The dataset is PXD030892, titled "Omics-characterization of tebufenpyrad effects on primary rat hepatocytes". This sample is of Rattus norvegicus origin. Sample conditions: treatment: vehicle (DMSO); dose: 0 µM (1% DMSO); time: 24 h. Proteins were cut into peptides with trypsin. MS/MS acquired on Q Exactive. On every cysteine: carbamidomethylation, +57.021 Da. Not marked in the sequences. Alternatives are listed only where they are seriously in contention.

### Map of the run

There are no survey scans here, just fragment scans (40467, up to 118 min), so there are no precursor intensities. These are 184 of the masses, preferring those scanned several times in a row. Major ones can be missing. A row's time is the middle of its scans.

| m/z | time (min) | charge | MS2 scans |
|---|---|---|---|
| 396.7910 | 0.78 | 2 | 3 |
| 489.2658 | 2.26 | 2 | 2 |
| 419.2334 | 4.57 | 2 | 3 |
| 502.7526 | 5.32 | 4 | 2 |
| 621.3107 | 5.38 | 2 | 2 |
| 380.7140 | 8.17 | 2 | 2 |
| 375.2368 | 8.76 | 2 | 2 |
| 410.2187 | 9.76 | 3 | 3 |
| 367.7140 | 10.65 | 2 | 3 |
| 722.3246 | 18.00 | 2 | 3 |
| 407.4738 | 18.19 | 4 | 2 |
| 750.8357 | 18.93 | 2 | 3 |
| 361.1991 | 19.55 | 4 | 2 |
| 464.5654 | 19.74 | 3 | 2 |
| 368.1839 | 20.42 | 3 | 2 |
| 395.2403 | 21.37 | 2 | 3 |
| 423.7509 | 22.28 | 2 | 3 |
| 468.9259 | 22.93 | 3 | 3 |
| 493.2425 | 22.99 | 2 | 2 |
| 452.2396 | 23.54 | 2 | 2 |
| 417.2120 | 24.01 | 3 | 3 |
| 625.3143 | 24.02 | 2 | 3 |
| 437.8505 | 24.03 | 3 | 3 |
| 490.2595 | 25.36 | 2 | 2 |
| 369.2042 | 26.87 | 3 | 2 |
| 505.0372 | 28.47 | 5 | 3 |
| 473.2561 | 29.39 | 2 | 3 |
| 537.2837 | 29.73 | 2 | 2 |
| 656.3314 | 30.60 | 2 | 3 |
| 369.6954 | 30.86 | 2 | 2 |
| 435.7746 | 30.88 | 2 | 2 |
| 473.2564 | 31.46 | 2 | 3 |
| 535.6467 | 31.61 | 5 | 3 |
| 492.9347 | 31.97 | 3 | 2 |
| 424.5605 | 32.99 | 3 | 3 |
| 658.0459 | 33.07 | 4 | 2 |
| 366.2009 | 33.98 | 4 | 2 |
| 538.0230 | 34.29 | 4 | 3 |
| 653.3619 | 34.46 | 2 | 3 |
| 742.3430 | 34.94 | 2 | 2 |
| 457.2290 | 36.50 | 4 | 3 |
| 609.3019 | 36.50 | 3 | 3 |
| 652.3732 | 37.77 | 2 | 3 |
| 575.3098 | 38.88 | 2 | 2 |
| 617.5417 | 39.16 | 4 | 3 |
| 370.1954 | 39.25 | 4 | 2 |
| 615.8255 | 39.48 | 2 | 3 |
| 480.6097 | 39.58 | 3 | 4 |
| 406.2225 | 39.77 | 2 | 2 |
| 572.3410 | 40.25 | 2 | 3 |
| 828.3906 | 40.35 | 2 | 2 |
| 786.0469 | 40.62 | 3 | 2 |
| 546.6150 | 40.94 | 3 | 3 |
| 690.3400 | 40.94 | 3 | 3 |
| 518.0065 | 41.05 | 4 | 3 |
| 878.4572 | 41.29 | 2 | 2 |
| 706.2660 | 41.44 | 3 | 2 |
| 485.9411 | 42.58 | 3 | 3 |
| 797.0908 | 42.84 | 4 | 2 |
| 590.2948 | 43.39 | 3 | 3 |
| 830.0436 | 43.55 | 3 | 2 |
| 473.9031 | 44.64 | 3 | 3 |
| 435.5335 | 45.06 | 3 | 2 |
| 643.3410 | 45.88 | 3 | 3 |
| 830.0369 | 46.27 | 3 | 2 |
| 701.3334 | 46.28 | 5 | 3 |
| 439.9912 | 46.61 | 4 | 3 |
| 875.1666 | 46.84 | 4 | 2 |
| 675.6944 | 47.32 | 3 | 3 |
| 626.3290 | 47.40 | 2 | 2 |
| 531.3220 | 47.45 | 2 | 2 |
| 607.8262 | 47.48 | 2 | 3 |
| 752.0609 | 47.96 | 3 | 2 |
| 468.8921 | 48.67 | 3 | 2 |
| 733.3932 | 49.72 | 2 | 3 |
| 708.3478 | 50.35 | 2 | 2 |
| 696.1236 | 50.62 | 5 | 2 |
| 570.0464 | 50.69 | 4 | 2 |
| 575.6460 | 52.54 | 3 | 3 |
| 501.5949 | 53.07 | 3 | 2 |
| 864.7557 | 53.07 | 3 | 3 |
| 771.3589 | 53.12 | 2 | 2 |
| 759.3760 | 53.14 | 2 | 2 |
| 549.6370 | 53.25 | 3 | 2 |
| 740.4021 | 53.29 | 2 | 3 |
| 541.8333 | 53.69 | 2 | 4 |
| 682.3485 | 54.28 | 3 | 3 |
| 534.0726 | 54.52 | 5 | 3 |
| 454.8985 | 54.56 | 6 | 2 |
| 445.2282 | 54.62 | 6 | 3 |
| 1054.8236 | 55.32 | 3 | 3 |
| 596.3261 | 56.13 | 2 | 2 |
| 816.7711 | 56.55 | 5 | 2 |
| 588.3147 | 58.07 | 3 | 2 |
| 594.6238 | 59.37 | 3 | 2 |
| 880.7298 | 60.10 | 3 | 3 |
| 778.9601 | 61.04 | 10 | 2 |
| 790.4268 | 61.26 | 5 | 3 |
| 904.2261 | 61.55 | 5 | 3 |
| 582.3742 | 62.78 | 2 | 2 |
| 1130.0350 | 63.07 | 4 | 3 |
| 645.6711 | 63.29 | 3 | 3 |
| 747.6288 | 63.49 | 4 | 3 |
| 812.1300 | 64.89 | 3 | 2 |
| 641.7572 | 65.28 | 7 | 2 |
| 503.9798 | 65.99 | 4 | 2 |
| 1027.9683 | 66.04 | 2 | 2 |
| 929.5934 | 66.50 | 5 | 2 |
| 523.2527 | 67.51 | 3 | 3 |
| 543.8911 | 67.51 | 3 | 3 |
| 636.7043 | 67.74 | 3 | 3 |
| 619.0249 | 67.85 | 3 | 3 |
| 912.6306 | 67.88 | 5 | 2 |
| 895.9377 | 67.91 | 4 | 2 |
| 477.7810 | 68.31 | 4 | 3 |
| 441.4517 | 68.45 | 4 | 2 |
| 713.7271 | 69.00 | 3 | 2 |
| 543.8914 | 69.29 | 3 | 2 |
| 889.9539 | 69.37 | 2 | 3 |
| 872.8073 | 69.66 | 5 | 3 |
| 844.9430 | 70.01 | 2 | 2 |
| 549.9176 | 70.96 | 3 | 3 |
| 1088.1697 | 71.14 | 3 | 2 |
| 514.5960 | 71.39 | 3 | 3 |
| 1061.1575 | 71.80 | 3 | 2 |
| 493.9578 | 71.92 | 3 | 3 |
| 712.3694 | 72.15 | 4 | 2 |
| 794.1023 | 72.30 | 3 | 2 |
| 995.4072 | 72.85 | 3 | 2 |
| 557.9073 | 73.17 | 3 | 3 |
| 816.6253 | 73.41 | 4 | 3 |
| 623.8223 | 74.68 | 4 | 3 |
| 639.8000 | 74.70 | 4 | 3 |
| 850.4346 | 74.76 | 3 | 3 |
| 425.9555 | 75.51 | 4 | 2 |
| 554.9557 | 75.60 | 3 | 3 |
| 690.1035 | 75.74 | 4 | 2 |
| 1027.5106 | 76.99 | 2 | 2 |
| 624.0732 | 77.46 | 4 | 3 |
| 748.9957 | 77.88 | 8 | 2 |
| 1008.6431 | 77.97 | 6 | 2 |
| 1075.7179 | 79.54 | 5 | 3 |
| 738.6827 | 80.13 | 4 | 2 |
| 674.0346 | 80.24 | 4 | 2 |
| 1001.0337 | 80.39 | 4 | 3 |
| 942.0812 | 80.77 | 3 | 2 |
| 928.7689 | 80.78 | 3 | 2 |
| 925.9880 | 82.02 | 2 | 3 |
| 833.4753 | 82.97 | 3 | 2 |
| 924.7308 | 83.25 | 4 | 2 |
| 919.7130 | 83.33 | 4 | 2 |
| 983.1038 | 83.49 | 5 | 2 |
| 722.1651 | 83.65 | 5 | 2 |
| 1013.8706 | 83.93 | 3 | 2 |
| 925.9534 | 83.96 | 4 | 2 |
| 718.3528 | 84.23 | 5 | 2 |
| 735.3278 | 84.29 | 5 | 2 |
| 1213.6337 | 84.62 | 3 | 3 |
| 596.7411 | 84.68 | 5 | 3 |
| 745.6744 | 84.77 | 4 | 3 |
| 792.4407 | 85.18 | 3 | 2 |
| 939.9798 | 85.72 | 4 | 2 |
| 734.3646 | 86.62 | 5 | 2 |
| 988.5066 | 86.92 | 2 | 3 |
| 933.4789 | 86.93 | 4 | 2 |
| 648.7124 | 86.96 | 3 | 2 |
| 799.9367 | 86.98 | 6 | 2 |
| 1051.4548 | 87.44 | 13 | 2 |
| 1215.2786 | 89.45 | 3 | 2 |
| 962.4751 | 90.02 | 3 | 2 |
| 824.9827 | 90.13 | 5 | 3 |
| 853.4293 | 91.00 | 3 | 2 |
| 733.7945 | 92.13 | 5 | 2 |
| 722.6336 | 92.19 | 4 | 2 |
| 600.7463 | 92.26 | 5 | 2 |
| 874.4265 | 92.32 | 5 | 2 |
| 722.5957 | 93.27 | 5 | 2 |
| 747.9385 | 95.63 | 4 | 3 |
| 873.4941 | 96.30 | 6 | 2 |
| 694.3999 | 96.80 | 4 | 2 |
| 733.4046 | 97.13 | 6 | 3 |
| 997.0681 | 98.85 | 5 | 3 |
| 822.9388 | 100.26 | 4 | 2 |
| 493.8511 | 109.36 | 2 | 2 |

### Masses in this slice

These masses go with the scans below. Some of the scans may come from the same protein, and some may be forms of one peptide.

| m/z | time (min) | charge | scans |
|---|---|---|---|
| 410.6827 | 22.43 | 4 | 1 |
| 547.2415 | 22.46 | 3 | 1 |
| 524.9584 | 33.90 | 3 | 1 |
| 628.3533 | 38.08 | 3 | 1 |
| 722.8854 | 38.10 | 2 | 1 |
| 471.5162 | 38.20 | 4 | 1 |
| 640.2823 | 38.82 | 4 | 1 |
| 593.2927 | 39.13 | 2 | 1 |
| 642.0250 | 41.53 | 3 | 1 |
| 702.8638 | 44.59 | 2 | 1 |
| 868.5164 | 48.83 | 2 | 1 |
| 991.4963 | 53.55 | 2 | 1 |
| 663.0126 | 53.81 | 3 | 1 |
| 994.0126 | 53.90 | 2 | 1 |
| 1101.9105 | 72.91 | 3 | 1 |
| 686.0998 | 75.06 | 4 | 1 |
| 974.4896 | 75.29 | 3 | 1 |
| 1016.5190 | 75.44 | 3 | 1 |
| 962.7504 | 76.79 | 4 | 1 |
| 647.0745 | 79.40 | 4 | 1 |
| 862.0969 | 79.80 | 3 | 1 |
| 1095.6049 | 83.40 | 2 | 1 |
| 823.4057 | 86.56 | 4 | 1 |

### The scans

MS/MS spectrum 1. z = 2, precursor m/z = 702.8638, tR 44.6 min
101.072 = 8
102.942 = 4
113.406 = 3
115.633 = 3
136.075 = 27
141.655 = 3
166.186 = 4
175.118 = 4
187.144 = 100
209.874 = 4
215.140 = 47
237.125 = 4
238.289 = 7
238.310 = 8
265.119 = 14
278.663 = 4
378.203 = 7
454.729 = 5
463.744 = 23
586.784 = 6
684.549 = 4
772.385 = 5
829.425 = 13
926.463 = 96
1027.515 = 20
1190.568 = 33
Match: TIYTPGSTVFYR
Match confidence: firm
Alternatives: none
Protein: Complement C3 (C3, P01026)
Identified fragments: 175.12 is y_1; 772.39 is y_6; 829.43 is y_7; 926.46 is y_8; 463.74 is y_8(2+); 1027.52 is y_9; 1190.57 is y_10; 215.14 is b_2; 378.20 is b_3; 454.73 is y_8-H2O(2+); 586.78 is y_10-H2O(2+); 187.14 is a_2; 265.12 is int(YT); 136.08 is imm(Y)

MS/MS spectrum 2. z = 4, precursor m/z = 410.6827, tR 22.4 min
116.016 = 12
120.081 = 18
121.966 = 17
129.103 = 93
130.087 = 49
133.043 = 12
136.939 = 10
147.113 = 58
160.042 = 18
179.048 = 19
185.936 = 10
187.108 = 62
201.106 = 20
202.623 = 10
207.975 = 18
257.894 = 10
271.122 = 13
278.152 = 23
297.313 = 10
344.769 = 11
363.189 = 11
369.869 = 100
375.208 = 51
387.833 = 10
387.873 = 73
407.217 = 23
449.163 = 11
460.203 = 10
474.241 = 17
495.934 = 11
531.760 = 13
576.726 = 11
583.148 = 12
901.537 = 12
Match: KCCEDGMRDIPMK
Match confidence: firm
Alternatives: none
Protein: a variant or close relative of Complement C3 (C3, P01026)
Identified fragments: 147.11 is y_1; 278.15 is y_2; 375.21 is y_3; 474.24 is y_8(2+); 531.76 is y_9(2+); 449.16 is b_3; 576.73 is b_9(2+); 129.10 is y_1-H2O; 130.09 is y_1-NH3; 271.12 is b_2-H2O; 133.04 is imm(C(cam))

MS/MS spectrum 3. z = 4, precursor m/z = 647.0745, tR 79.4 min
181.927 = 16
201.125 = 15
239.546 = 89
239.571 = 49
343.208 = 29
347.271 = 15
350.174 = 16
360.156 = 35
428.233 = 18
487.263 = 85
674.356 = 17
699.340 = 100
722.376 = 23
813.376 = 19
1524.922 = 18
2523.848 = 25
Match: FFKPAMPFDLMVFVTNPDGSPAR via the M+1 peak
Match confidence: tentative
Alternatives: none
Protein: Complement C3 (C3, P01026), if the peptide is right
Identified fragments: 343.21 is y_3; 487.26 is y_5; 699.34 is y_7; 350.17 is y_7(2+); 813.38 is y_8; 722.38 is b_6; 201.13 is int(VT); 360.16 is int(PFD); 428.23 is int(KPAM)

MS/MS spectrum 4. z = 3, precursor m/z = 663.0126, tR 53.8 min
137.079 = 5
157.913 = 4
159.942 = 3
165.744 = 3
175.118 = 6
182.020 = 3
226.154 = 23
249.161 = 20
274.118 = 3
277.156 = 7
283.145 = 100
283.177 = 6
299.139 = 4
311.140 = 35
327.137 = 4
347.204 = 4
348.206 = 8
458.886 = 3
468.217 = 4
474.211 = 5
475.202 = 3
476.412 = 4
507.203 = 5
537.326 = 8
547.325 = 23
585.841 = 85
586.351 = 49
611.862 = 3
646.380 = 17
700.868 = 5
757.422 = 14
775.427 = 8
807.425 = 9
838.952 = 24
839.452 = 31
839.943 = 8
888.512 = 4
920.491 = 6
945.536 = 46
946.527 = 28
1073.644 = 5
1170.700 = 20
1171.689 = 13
Match: FYYIDDPKGLEVSITAR
Match confidence: firm
Alternatives: none
Protein: a variant or close relative of Complement C3 (C3, P01026)
Identified fragments: 175.12 is y_1; 347.20 is y_3; 547.33 is y_5; 646.38 is y_6; 775.43 is y_7; 888.51 is y_8; 945.54 is y_9; 1073.64 is y_10; 537.33 is y_10(2+); 1170.70 is y_11; 585.84 is y_11(2+); 700.87 is y_13(2+); 757.42 is y_14(2+); 838.95 is y_15(2+); 920.49 is y_16(2+); 311.14 is b_2; 474.21 is b_3; 283.15 is a_2; 226.15 is int(PK); 249.16 is int(YI-CO); 277.16 is int(YI); 283.18 is int(PKG); 299.14 is int(YY-CO); 327.14 is int(YY); 839.45 is y_15(2+) iso1

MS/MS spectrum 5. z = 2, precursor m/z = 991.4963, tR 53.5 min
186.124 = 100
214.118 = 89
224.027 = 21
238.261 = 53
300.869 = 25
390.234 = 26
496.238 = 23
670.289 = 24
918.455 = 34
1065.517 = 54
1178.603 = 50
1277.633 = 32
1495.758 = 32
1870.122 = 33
Match: NVDGTAFVIFGVQDEDKK
Match confidence: good
Alternatives: none
Protein: Complement C3 (C3, P01026)
Identified fragments: 390.23 is y_3; 918.46 is y_8; 1065.52 is y_9; 1178.60 is y_10; 214.12 is b_2; 186.12 is a_2

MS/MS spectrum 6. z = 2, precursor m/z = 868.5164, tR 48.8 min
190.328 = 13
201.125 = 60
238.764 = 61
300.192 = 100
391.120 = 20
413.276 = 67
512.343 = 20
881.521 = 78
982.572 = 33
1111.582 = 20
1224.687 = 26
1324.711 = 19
Match: TVVIVIETPDGVPIKR
Match confidence: good
Alternatives: none
Protein: Complement C3 (C3, P01026)
Identified fragments: 881.52 is y_8; 982.57 is y_9; 1224.69 is y_11; 201.13 is b_2; 300.19 is b_3; 413.28 is b_4; 512.34 is b_5

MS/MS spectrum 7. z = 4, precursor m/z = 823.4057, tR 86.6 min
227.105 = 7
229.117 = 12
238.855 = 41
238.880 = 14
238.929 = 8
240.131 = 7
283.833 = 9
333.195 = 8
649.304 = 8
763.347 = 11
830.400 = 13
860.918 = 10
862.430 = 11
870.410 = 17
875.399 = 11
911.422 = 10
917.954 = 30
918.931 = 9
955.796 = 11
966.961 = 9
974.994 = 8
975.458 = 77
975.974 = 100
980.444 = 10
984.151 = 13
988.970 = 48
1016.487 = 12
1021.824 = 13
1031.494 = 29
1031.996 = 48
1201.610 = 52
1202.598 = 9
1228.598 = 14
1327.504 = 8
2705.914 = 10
Match: unidentified

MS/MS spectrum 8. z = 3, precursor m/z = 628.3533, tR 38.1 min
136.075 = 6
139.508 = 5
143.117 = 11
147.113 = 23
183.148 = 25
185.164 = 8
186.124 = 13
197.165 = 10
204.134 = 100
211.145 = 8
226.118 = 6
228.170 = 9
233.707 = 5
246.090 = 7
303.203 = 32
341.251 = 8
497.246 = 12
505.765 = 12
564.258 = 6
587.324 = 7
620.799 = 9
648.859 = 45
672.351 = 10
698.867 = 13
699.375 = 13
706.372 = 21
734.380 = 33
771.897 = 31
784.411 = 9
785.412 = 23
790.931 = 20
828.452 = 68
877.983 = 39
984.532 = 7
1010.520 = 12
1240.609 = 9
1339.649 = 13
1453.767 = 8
Match: KVLMDGVRPSSPEALVGK
Match confidence: firm
Alternatives: none
Protein: Complement C3 (C3, P01026)
Identified fragments: 147.11 is y_1; 204.13 is y_2; 303.20 is y_3; 984.53 is y_10; 648.86 is y_13(2+); 706.37 is y_14(2+); 771.90 is y_15(2+); 828.45 is y_16(2+); 877.98 is y_17(2+); 228.17 is b_2; 341.25 is b_3; 587.32 is b_5; 698.87 is b_13(2+); 734.38 is b_14(2+); 790.93 is b_15(2+); 186.12 is y_2-H2O; 211.15 is b_2-NH3

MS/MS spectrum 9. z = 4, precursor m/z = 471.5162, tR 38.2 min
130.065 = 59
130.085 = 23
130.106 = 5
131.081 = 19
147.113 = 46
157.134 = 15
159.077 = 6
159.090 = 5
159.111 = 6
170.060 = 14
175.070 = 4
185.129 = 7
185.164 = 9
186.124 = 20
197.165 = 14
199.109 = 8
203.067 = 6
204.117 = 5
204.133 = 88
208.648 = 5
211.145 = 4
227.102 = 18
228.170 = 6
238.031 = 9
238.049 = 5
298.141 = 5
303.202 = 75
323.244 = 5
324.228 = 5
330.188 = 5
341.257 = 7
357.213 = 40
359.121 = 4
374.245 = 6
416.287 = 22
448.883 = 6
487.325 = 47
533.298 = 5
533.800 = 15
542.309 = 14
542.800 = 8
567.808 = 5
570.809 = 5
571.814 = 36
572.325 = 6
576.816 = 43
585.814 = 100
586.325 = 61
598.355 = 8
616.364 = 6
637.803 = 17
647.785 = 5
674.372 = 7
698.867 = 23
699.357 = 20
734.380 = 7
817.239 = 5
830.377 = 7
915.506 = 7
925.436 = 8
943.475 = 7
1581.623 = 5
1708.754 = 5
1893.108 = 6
Same neutral mass as scan 8, at another charge and at about the same time. Shared peaks include scan 8's b_2, b_3, b_13(2+), b_14(2+), y_1, y_2 and y_3.
Match: KVLMDGVRPSSPEALVGK
Match confidence: firm
Alternatives: none
Protein: Complement C3 (C3, P01026)
Identified fragments: 147.11 is y_1; 204.13 is y_2; 303.20 is y_3; 416.29 is y_4; 208.65 is y_4(2+); 487.33 is y_5; 616.36 is y_6; 357.21 is y_7(2+); 228.17 is b_2; 341.26 is b_3; 542.31 is b_10(2+); 585.81 is b_11(2+); 698.87 is b_13(2+); 734.38 is b_14(2+); 130.09 is y_1-NH3; 186.12 is y_2-H2O; 598.36 is y_6-H2O; 211.15 is b_2-NH3; 323.24 is b_3-H2O; 324.23 is b_3-NH3; 533.30 is b_10-H2O(2+); 576.82 is b_11-H2O(2+); 157.13 is int(AL-CO); 175.07 is int(SS); 185.13 is int(AL); 199.11 is int(PE-CO); 227.10 is int(PE); 298.14 is int(PEA)

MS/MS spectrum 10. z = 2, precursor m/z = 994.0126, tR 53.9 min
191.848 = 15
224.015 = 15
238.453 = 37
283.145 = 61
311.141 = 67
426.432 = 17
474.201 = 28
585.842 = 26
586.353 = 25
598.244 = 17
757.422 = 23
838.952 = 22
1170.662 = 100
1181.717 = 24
Same neutral mass as scan 4, at another charge and at about the same time. Recurring here: that scan's b_2, b_3, y_11(2+), y_14(2+) and y_15(2+).
Match: FYYIDDPKGLEVSITAR
Match confidence: tentative
Alternatives: none
Protein: a variant or close relative of Complement C3 (C3, P01026), if the peptide is right
Identified fragments: 1170.66 is y_11; 585.84 is y_11(2+); 757.42 is y_14(2+); 838.95 is y_15(2+); 311.14 is b_2; 474.20 is b_3; 283.15 is a_2

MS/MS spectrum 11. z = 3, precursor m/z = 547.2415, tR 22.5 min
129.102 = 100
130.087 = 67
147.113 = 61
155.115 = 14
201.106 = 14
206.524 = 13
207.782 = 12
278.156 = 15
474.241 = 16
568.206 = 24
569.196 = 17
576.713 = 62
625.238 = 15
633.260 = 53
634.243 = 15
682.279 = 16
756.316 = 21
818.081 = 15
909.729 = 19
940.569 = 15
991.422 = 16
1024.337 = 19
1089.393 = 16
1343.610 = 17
The same neutral mass as scan 2, in a different charge state and at about the same time. Shared peaks include scan 2's b_9(2+), y_1, y_2 and y_8(2+).
Match: KCCEDGMRDIPMK
Match confidence: firm
Alternatives: none
Protein: a variant or close relative of Complement C3 (C3, P01026)
Identified fragments: 147.11 is y_1; 278.16 is y_2; 474.24 is y_8(2+); 756.32 is y_12(2+); 576.71 is b_9(2+); 633.26 is b_10(2+); 129.10 is y_1-H2O; 130.09 is y_1-NH3; 568.21 is b_9-NH3(2+)

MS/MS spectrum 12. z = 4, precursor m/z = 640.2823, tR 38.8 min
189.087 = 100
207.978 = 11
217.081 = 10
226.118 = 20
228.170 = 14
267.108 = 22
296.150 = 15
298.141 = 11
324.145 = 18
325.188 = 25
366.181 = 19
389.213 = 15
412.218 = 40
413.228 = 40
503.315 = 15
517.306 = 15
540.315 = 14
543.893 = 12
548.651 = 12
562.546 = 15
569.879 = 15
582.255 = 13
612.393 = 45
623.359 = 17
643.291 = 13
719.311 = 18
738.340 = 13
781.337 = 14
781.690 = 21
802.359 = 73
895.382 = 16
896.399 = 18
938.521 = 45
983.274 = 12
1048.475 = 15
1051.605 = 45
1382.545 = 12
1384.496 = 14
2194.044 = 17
Match: DTWVEHWPEAEECQDQKNQK via the M+1 peak
Match confidence: good
Alternatives: none
Protein: a variant or close relative of Complement C3 (C3, P01026)
Identified fragments: 389.21 is y_3; 517.31 is y_4; 1048.48 is y_8; 802.36 is y_13(2+); 895.38 is y_14(2+); 217.08 is b_2; 189.09 is a_2

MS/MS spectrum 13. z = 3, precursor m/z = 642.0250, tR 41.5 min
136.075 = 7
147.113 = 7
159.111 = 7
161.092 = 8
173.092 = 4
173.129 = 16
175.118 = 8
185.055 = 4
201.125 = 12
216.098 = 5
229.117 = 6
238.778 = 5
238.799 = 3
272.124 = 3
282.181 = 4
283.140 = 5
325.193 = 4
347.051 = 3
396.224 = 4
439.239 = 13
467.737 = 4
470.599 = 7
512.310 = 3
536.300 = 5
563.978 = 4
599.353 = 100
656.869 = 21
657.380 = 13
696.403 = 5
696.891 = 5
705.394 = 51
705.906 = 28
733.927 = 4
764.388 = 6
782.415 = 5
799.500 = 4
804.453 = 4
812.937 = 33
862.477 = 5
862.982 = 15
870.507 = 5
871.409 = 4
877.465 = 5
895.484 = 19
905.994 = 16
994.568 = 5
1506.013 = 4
Match: LSVNTPN[Deamidated]NRQPLTITVR
Match confidence: good
Alternatives: none
Protein: a variant or close relative of Complement C3 (C3, P01026)
Identified fragments: 175.12 is y_1; 799.50 is y_7; 599.35 is y_10(2+); 656.87 is y_11(2+); 705.39 is y_12(2+); 812.94 is y_14(2+); 862.48 is y_15(2+); 905.99 is y_16(2+); 201.13 is b_2; 696.89 is y_12-NH3(2+); 282.18 is b_3-H2O; 396.22 is b_4-H2O; 173.13 is a_2; 216.10 is int(NT)

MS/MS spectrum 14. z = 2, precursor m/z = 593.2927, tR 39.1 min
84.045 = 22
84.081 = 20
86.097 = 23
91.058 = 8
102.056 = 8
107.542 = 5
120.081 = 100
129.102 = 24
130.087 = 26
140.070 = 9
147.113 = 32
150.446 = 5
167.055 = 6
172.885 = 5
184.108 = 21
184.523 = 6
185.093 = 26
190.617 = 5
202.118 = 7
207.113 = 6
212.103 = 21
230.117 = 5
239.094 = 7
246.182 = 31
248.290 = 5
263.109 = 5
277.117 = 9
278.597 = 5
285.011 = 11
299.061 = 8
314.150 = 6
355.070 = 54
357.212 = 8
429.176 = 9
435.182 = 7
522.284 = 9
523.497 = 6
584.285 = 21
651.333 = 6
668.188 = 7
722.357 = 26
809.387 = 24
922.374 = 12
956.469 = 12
Match: QTFSAEFEVK
Match confidence: firm
Alternatives: none
Protein: Complement C3 (C3, P01026)
Identified fragments: 147.11 is y_1; 246.18 is y_2; 522.28 is y_4; 651.33 is y_5; 956.47 is y_8; 230.12 is b_2; 129.10 is y_1-H2O; 130.09 is y_1-NH3; 357.21 is y_3-H2O; 212.10 is b_2-H2O; 202.12 is a_2; 584.29 is prec-H2O(2+); 277.12 is int(EF); 84.05 is imm(E-H2O); 84.08 is imm(K-NH3); 102.06 is imm(E); 120.08 is imm(F)

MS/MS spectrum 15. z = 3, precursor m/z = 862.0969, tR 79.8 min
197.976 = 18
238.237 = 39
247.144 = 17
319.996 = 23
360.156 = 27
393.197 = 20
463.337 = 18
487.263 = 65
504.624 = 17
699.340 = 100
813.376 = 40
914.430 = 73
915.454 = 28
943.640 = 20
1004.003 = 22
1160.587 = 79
Match: FFKPAMPFDLMVFVTNPDGSPAR
Match confidence: tentative
Alternatives: none
Protein: Complement C3 (C3, P01026), if the peptide is right
Identified fragments: 487.26 is y_5; 699.34 is y_7; 813.38 is y_8; 914.43 is y_9; 1160.59 is y_11; 247.14 is int(VF); 360.16 is int(PFD)

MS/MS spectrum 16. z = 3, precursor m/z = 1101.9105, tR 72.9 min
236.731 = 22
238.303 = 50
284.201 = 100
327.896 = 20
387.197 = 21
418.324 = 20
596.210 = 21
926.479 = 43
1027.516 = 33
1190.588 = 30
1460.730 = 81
Match: AVLVSFQSGYLFIQTDKTIYTPGSTVFYR via the M+2 peak
Match confidence: tentative
Alternatives: AVLVSFQ[Deamidated]SGYLFIQTDKTIYTPGSTVFYR via the M+1 peak (speculative); AVLVSFQSGYLFIQ[Deamidated]TDKTIYTPGSTVFYR via the M+1 peak (speculative)
A deamidated peptide is hard to tell from a heavier isotope of the unmodified one.
Protein: Complement C3 (C3, P01026), if the peptide is right
Identified fragments for the leading candidate: 926.48 is y_8; 1027.52 is y_9; 1190.59 is y_10; 284.20 is b_3

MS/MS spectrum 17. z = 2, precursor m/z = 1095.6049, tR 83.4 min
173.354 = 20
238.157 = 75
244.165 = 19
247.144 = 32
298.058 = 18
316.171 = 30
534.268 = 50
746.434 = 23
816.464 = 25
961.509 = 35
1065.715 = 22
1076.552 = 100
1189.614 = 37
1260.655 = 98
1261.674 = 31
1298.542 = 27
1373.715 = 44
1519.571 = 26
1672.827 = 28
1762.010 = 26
Match: VFSLAANLIAIDSQVLCGAVK via the M+1 peak
Match confidence: good
Alternatives: none
Protein: a variant or close relative of Complement C3 (C3, P01026)
Identified fragments: 534.27 is y_5; 746.43 is y_7; 961.51 is y_9; 1076.55 is y_10; 1189.61 is y_11; 1260.66 is y_12; 247.14 is b_2; 816.46 is b_8; 316.17 is b_3-H2O

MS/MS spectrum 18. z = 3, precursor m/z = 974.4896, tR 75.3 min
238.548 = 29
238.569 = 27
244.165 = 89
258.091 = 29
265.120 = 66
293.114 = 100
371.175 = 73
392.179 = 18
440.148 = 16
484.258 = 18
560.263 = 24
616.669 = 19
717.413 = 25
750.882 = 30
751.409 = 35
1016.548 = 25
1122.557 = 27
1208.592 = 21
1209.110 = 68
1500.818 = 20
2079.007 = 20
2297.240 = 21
Match: EYVLPSFEVLVEPTEKFYYIDDPK via the M+1 peak
Match confidence: tentative
Alternatives: none
Protein: a variant or close relative of Complement C3 (C3, P01026), if the peptide is right
Identified fragments: 244.17 is y_2; 1208.59 is y_20(2+); 293.11 is b_2; 392.18 is b_3; 265.12 is a_2

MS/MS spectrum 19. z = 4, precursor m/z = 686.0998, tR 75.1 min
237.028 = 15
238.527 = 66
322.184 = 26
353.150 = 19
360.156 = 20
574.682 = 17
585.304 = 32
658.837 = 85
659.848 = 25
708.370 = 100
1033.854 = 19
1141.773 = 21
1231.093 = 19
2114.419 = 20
Match: FFKPAMPFDLMVFVTNPDGSPARR via the M+1 peak
Match confidence: tentative
Alternatives: none
Protein: Complement C3 (C3, P01026), if the peptide is right
Identified fragments: 322.18 is y_6(2+); 585.30 is y_11(2+); 658.84 is y_12(2+); 708.37 is y_13(2+); 360.16 is int(PFD)

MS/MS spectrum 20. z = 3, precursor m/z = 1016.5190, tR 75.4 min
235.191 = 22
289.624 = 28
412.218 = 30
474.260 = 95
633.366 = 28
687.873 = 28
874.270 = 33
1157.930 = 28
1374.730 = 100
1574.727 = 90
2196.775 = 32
Match: QTFSAEFEVKEYVLPSFEVLVEPTEK via the M+2 peak
Match confidence: tentative
Alternatives: none
Protein: Complement C3 (C3, P01026), if the peptide is right
Identified fragments: 474.26 is y_4; 1374.73 is y_12; 687.87 is y_12(2+)

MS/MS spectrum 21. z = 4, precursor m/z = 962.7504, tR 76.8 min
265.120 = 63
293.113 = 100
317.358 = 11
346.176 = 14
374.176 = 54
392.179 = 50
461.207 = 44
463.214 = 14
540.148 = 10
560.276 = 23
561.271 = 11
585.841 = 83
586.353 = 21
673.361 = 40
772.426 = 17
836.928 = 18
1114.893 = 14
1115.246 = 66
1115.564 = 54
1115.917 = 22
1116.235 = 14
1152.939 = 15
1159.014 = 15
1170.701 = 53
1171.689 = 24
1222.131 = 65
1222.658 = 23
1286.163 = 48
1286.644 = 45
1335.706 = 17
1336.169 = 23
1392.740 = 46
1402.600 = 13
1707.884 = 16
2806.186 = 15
Match: EYVLPSFEVLVEPTEKFYYIDDPKGLEVSITAR via the M+1 peak
Match confidence: tentative
Alternatives: none
Protein: a variant or close relative of Complement C3 (C3, P01026), if the peptide is right
Identified fragments: 1170.70 is y_11; 585.84 is y_11(2+); 1286.16 is y_22(2+); 1335.71 is y_23(2+); 1114.89 is y_29(3+); 293.11 is b_2; 392.18 is b_3; 374.18 is b_3-H2O; 265.12 is a_2; 461.21 is int(PSFE); 560.28 is int(PSFEV); 673.36 is int(PSFEVL)

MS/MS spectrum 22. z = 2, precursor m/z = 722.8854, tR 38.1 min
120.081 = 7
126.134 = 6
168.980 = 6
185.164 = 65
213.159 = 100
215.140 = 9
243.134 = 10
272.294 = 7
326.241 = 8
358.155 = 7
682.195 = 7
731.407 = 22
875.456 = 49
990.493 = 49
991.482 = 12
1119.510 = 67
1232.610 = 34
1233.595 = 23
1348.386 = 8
Match: VLIEDGSGEAVLSR
Match confidence: good
Alternatives: none
Protein: Complement C3 (C3, P01026)
Identified fragments: 731.41 is y_7; 875.46 is y_9; 990.49 is y_10; 1119.51 is y_11; 1232.61 is y_12; 213.16 is b_2; 326.24 is b_3; 185.16 is a_2; 215.14 is int(IE-CO); 243.13 is int(IE)

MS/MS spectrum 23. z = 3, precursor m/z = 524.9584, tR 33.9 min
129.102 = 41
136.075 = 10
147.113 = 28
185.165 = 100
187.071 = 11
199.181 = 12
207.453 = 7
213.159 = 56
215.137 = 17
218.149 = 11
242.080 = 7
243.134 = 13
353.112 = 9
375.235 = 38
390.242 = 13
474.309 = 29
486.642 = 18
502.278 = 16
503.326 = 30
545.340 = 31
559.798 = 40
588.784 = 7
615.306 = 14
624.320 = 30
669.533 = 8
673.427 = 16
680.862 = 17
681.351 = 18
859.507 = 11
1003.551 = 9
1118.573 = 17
Against scan 22, this peptide measures about 128.10 Da heavier. Recurring here: that scan's b_2. Shifted by that mass: that scan's y_7 to 859.51 (y_8 here), y_9 to 1003.55 (y_10 here), y_10 to 1118.57 (y_11 here).
Match: VLIEDGSGEAVLSRK
Match confidence: firm
Alternatives: none
Protein: Complement C3 (C3, P01026)
Identified fragments: 147.11 is y_1; 390.24 is y_3; 503.33 is y_4; 673.43 is y_6; 859.51 is y_8; 1003.55 is y_10; 502.28 is y_10(2+); 1118.57 is y_11; 559.80 is y_11(2+); 624.32 is y_12(2+); 680.86 is y_13(2+); 213.16 is b_2; 129.10 is y_1-H2O; 615.31 is y_12-H2O(2+); 185.17 is a_2; 187.07 is int(GE); 215.14 is int(IE-CO); 243.13 is int(IE)

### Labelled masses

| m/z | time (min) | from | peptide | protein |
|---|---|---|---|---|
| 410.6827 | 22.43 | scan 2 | KCCEDGMRDIPMK | a variant or close relative of C3 |
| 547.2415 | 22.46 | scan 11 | KCCEDGMRDIPMK | a variant or close relative of C3 |
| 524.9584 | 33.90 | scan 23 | VLIEDGSGEAVLSRK | C3 |
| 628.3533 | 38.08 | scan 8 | KVLMDGVRPSSPEALVGK | C3 |
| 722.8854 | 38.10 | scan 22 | VLIEDGSGEAVLSR | C3 |
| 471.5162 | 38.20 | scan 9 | KVLMDGVRPSSPEALVGK | C3 |
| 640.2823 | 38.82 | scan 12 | DTWVEHWPEAEECQDQKNQK via the M+1 peak | a variant or close relative of C3 |
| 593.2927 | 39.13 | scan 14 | QTFSAEFEVK | C3 |
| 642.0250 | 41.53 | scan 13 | LSVNTPN[Deamidated]NRQPLTITVR | a variant or close relative of C3 |
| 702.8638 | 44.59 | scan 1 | TIYTPGSTVFYR | C3 |
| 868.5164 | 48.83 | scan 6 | TVVIVIETPDGVPIKR | C3 |
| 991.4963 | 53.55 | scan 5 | NVDGTAFVIFGVQDEDKK | C3 |
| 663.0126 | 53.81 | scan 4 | FYYIDDPKGLEVSITAR | a variant or close relative of C3 |
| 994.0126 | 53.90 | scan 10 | FYYIDDPKGLEVSITAR (uncertain) | a variant or close relative of C3, if the peptide is right |
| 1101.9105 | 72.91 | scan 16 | AVLVSFQSGYLFIQTDKTIYTPGSTVFYR via the M+2 peak (only a guess) | C3, if the peptide is right |
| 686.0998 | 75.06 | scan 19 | FFKPAMPFDLMVFVTNPDGSPARR via the M+1 peak (uncertain) | C3, if the peptide is right |
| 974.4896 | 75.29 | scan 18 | EYVLPSFEVLVEPTEKFYYIDDPK via the M+1 peak (uncertain) | a variant or close relative of C3, if the peptide is right |
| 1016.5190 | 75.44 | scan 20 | QTFSAEFEVKEYVLPSFEVLVEPTEK via the M+2 peak (uncertain) | C3, if the peptide is right |
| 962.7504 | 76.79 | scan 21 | EYVLPSFEVLVEPTEKFYYIDDPKGLEVSITAR via the M+1 peak (uncertain) | a variant or close relative of C3, if the peptide is right |
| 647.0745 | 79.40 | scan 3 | FFKPAMPFDLMVFVTNPDGSPAR via the M+1 peak (uncertain) | C3, if the peptide is right |
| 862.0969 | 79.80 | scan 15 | FFKPAMPFDLMVFVTNPDGSPAR (uncertain) | C3, if the peptide is right |
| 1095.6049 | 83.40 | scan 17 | VFSLAANLIAIDSQVLCGAVK via the M+1 peak | a variant or close relative of C3 |
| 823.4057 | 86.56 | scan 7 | unlabelled | - |

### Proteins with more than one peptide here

- Scans 1, 2, 4, 5, 6, 8, 9, 11, 12, 13, 14, 17, 22 and 23: 12 peptides of Complement C3 (C3, P01026) or of its close relatives. Scans 3, 10, 15, 16, 18, 19, 20 and 21 may belong here too.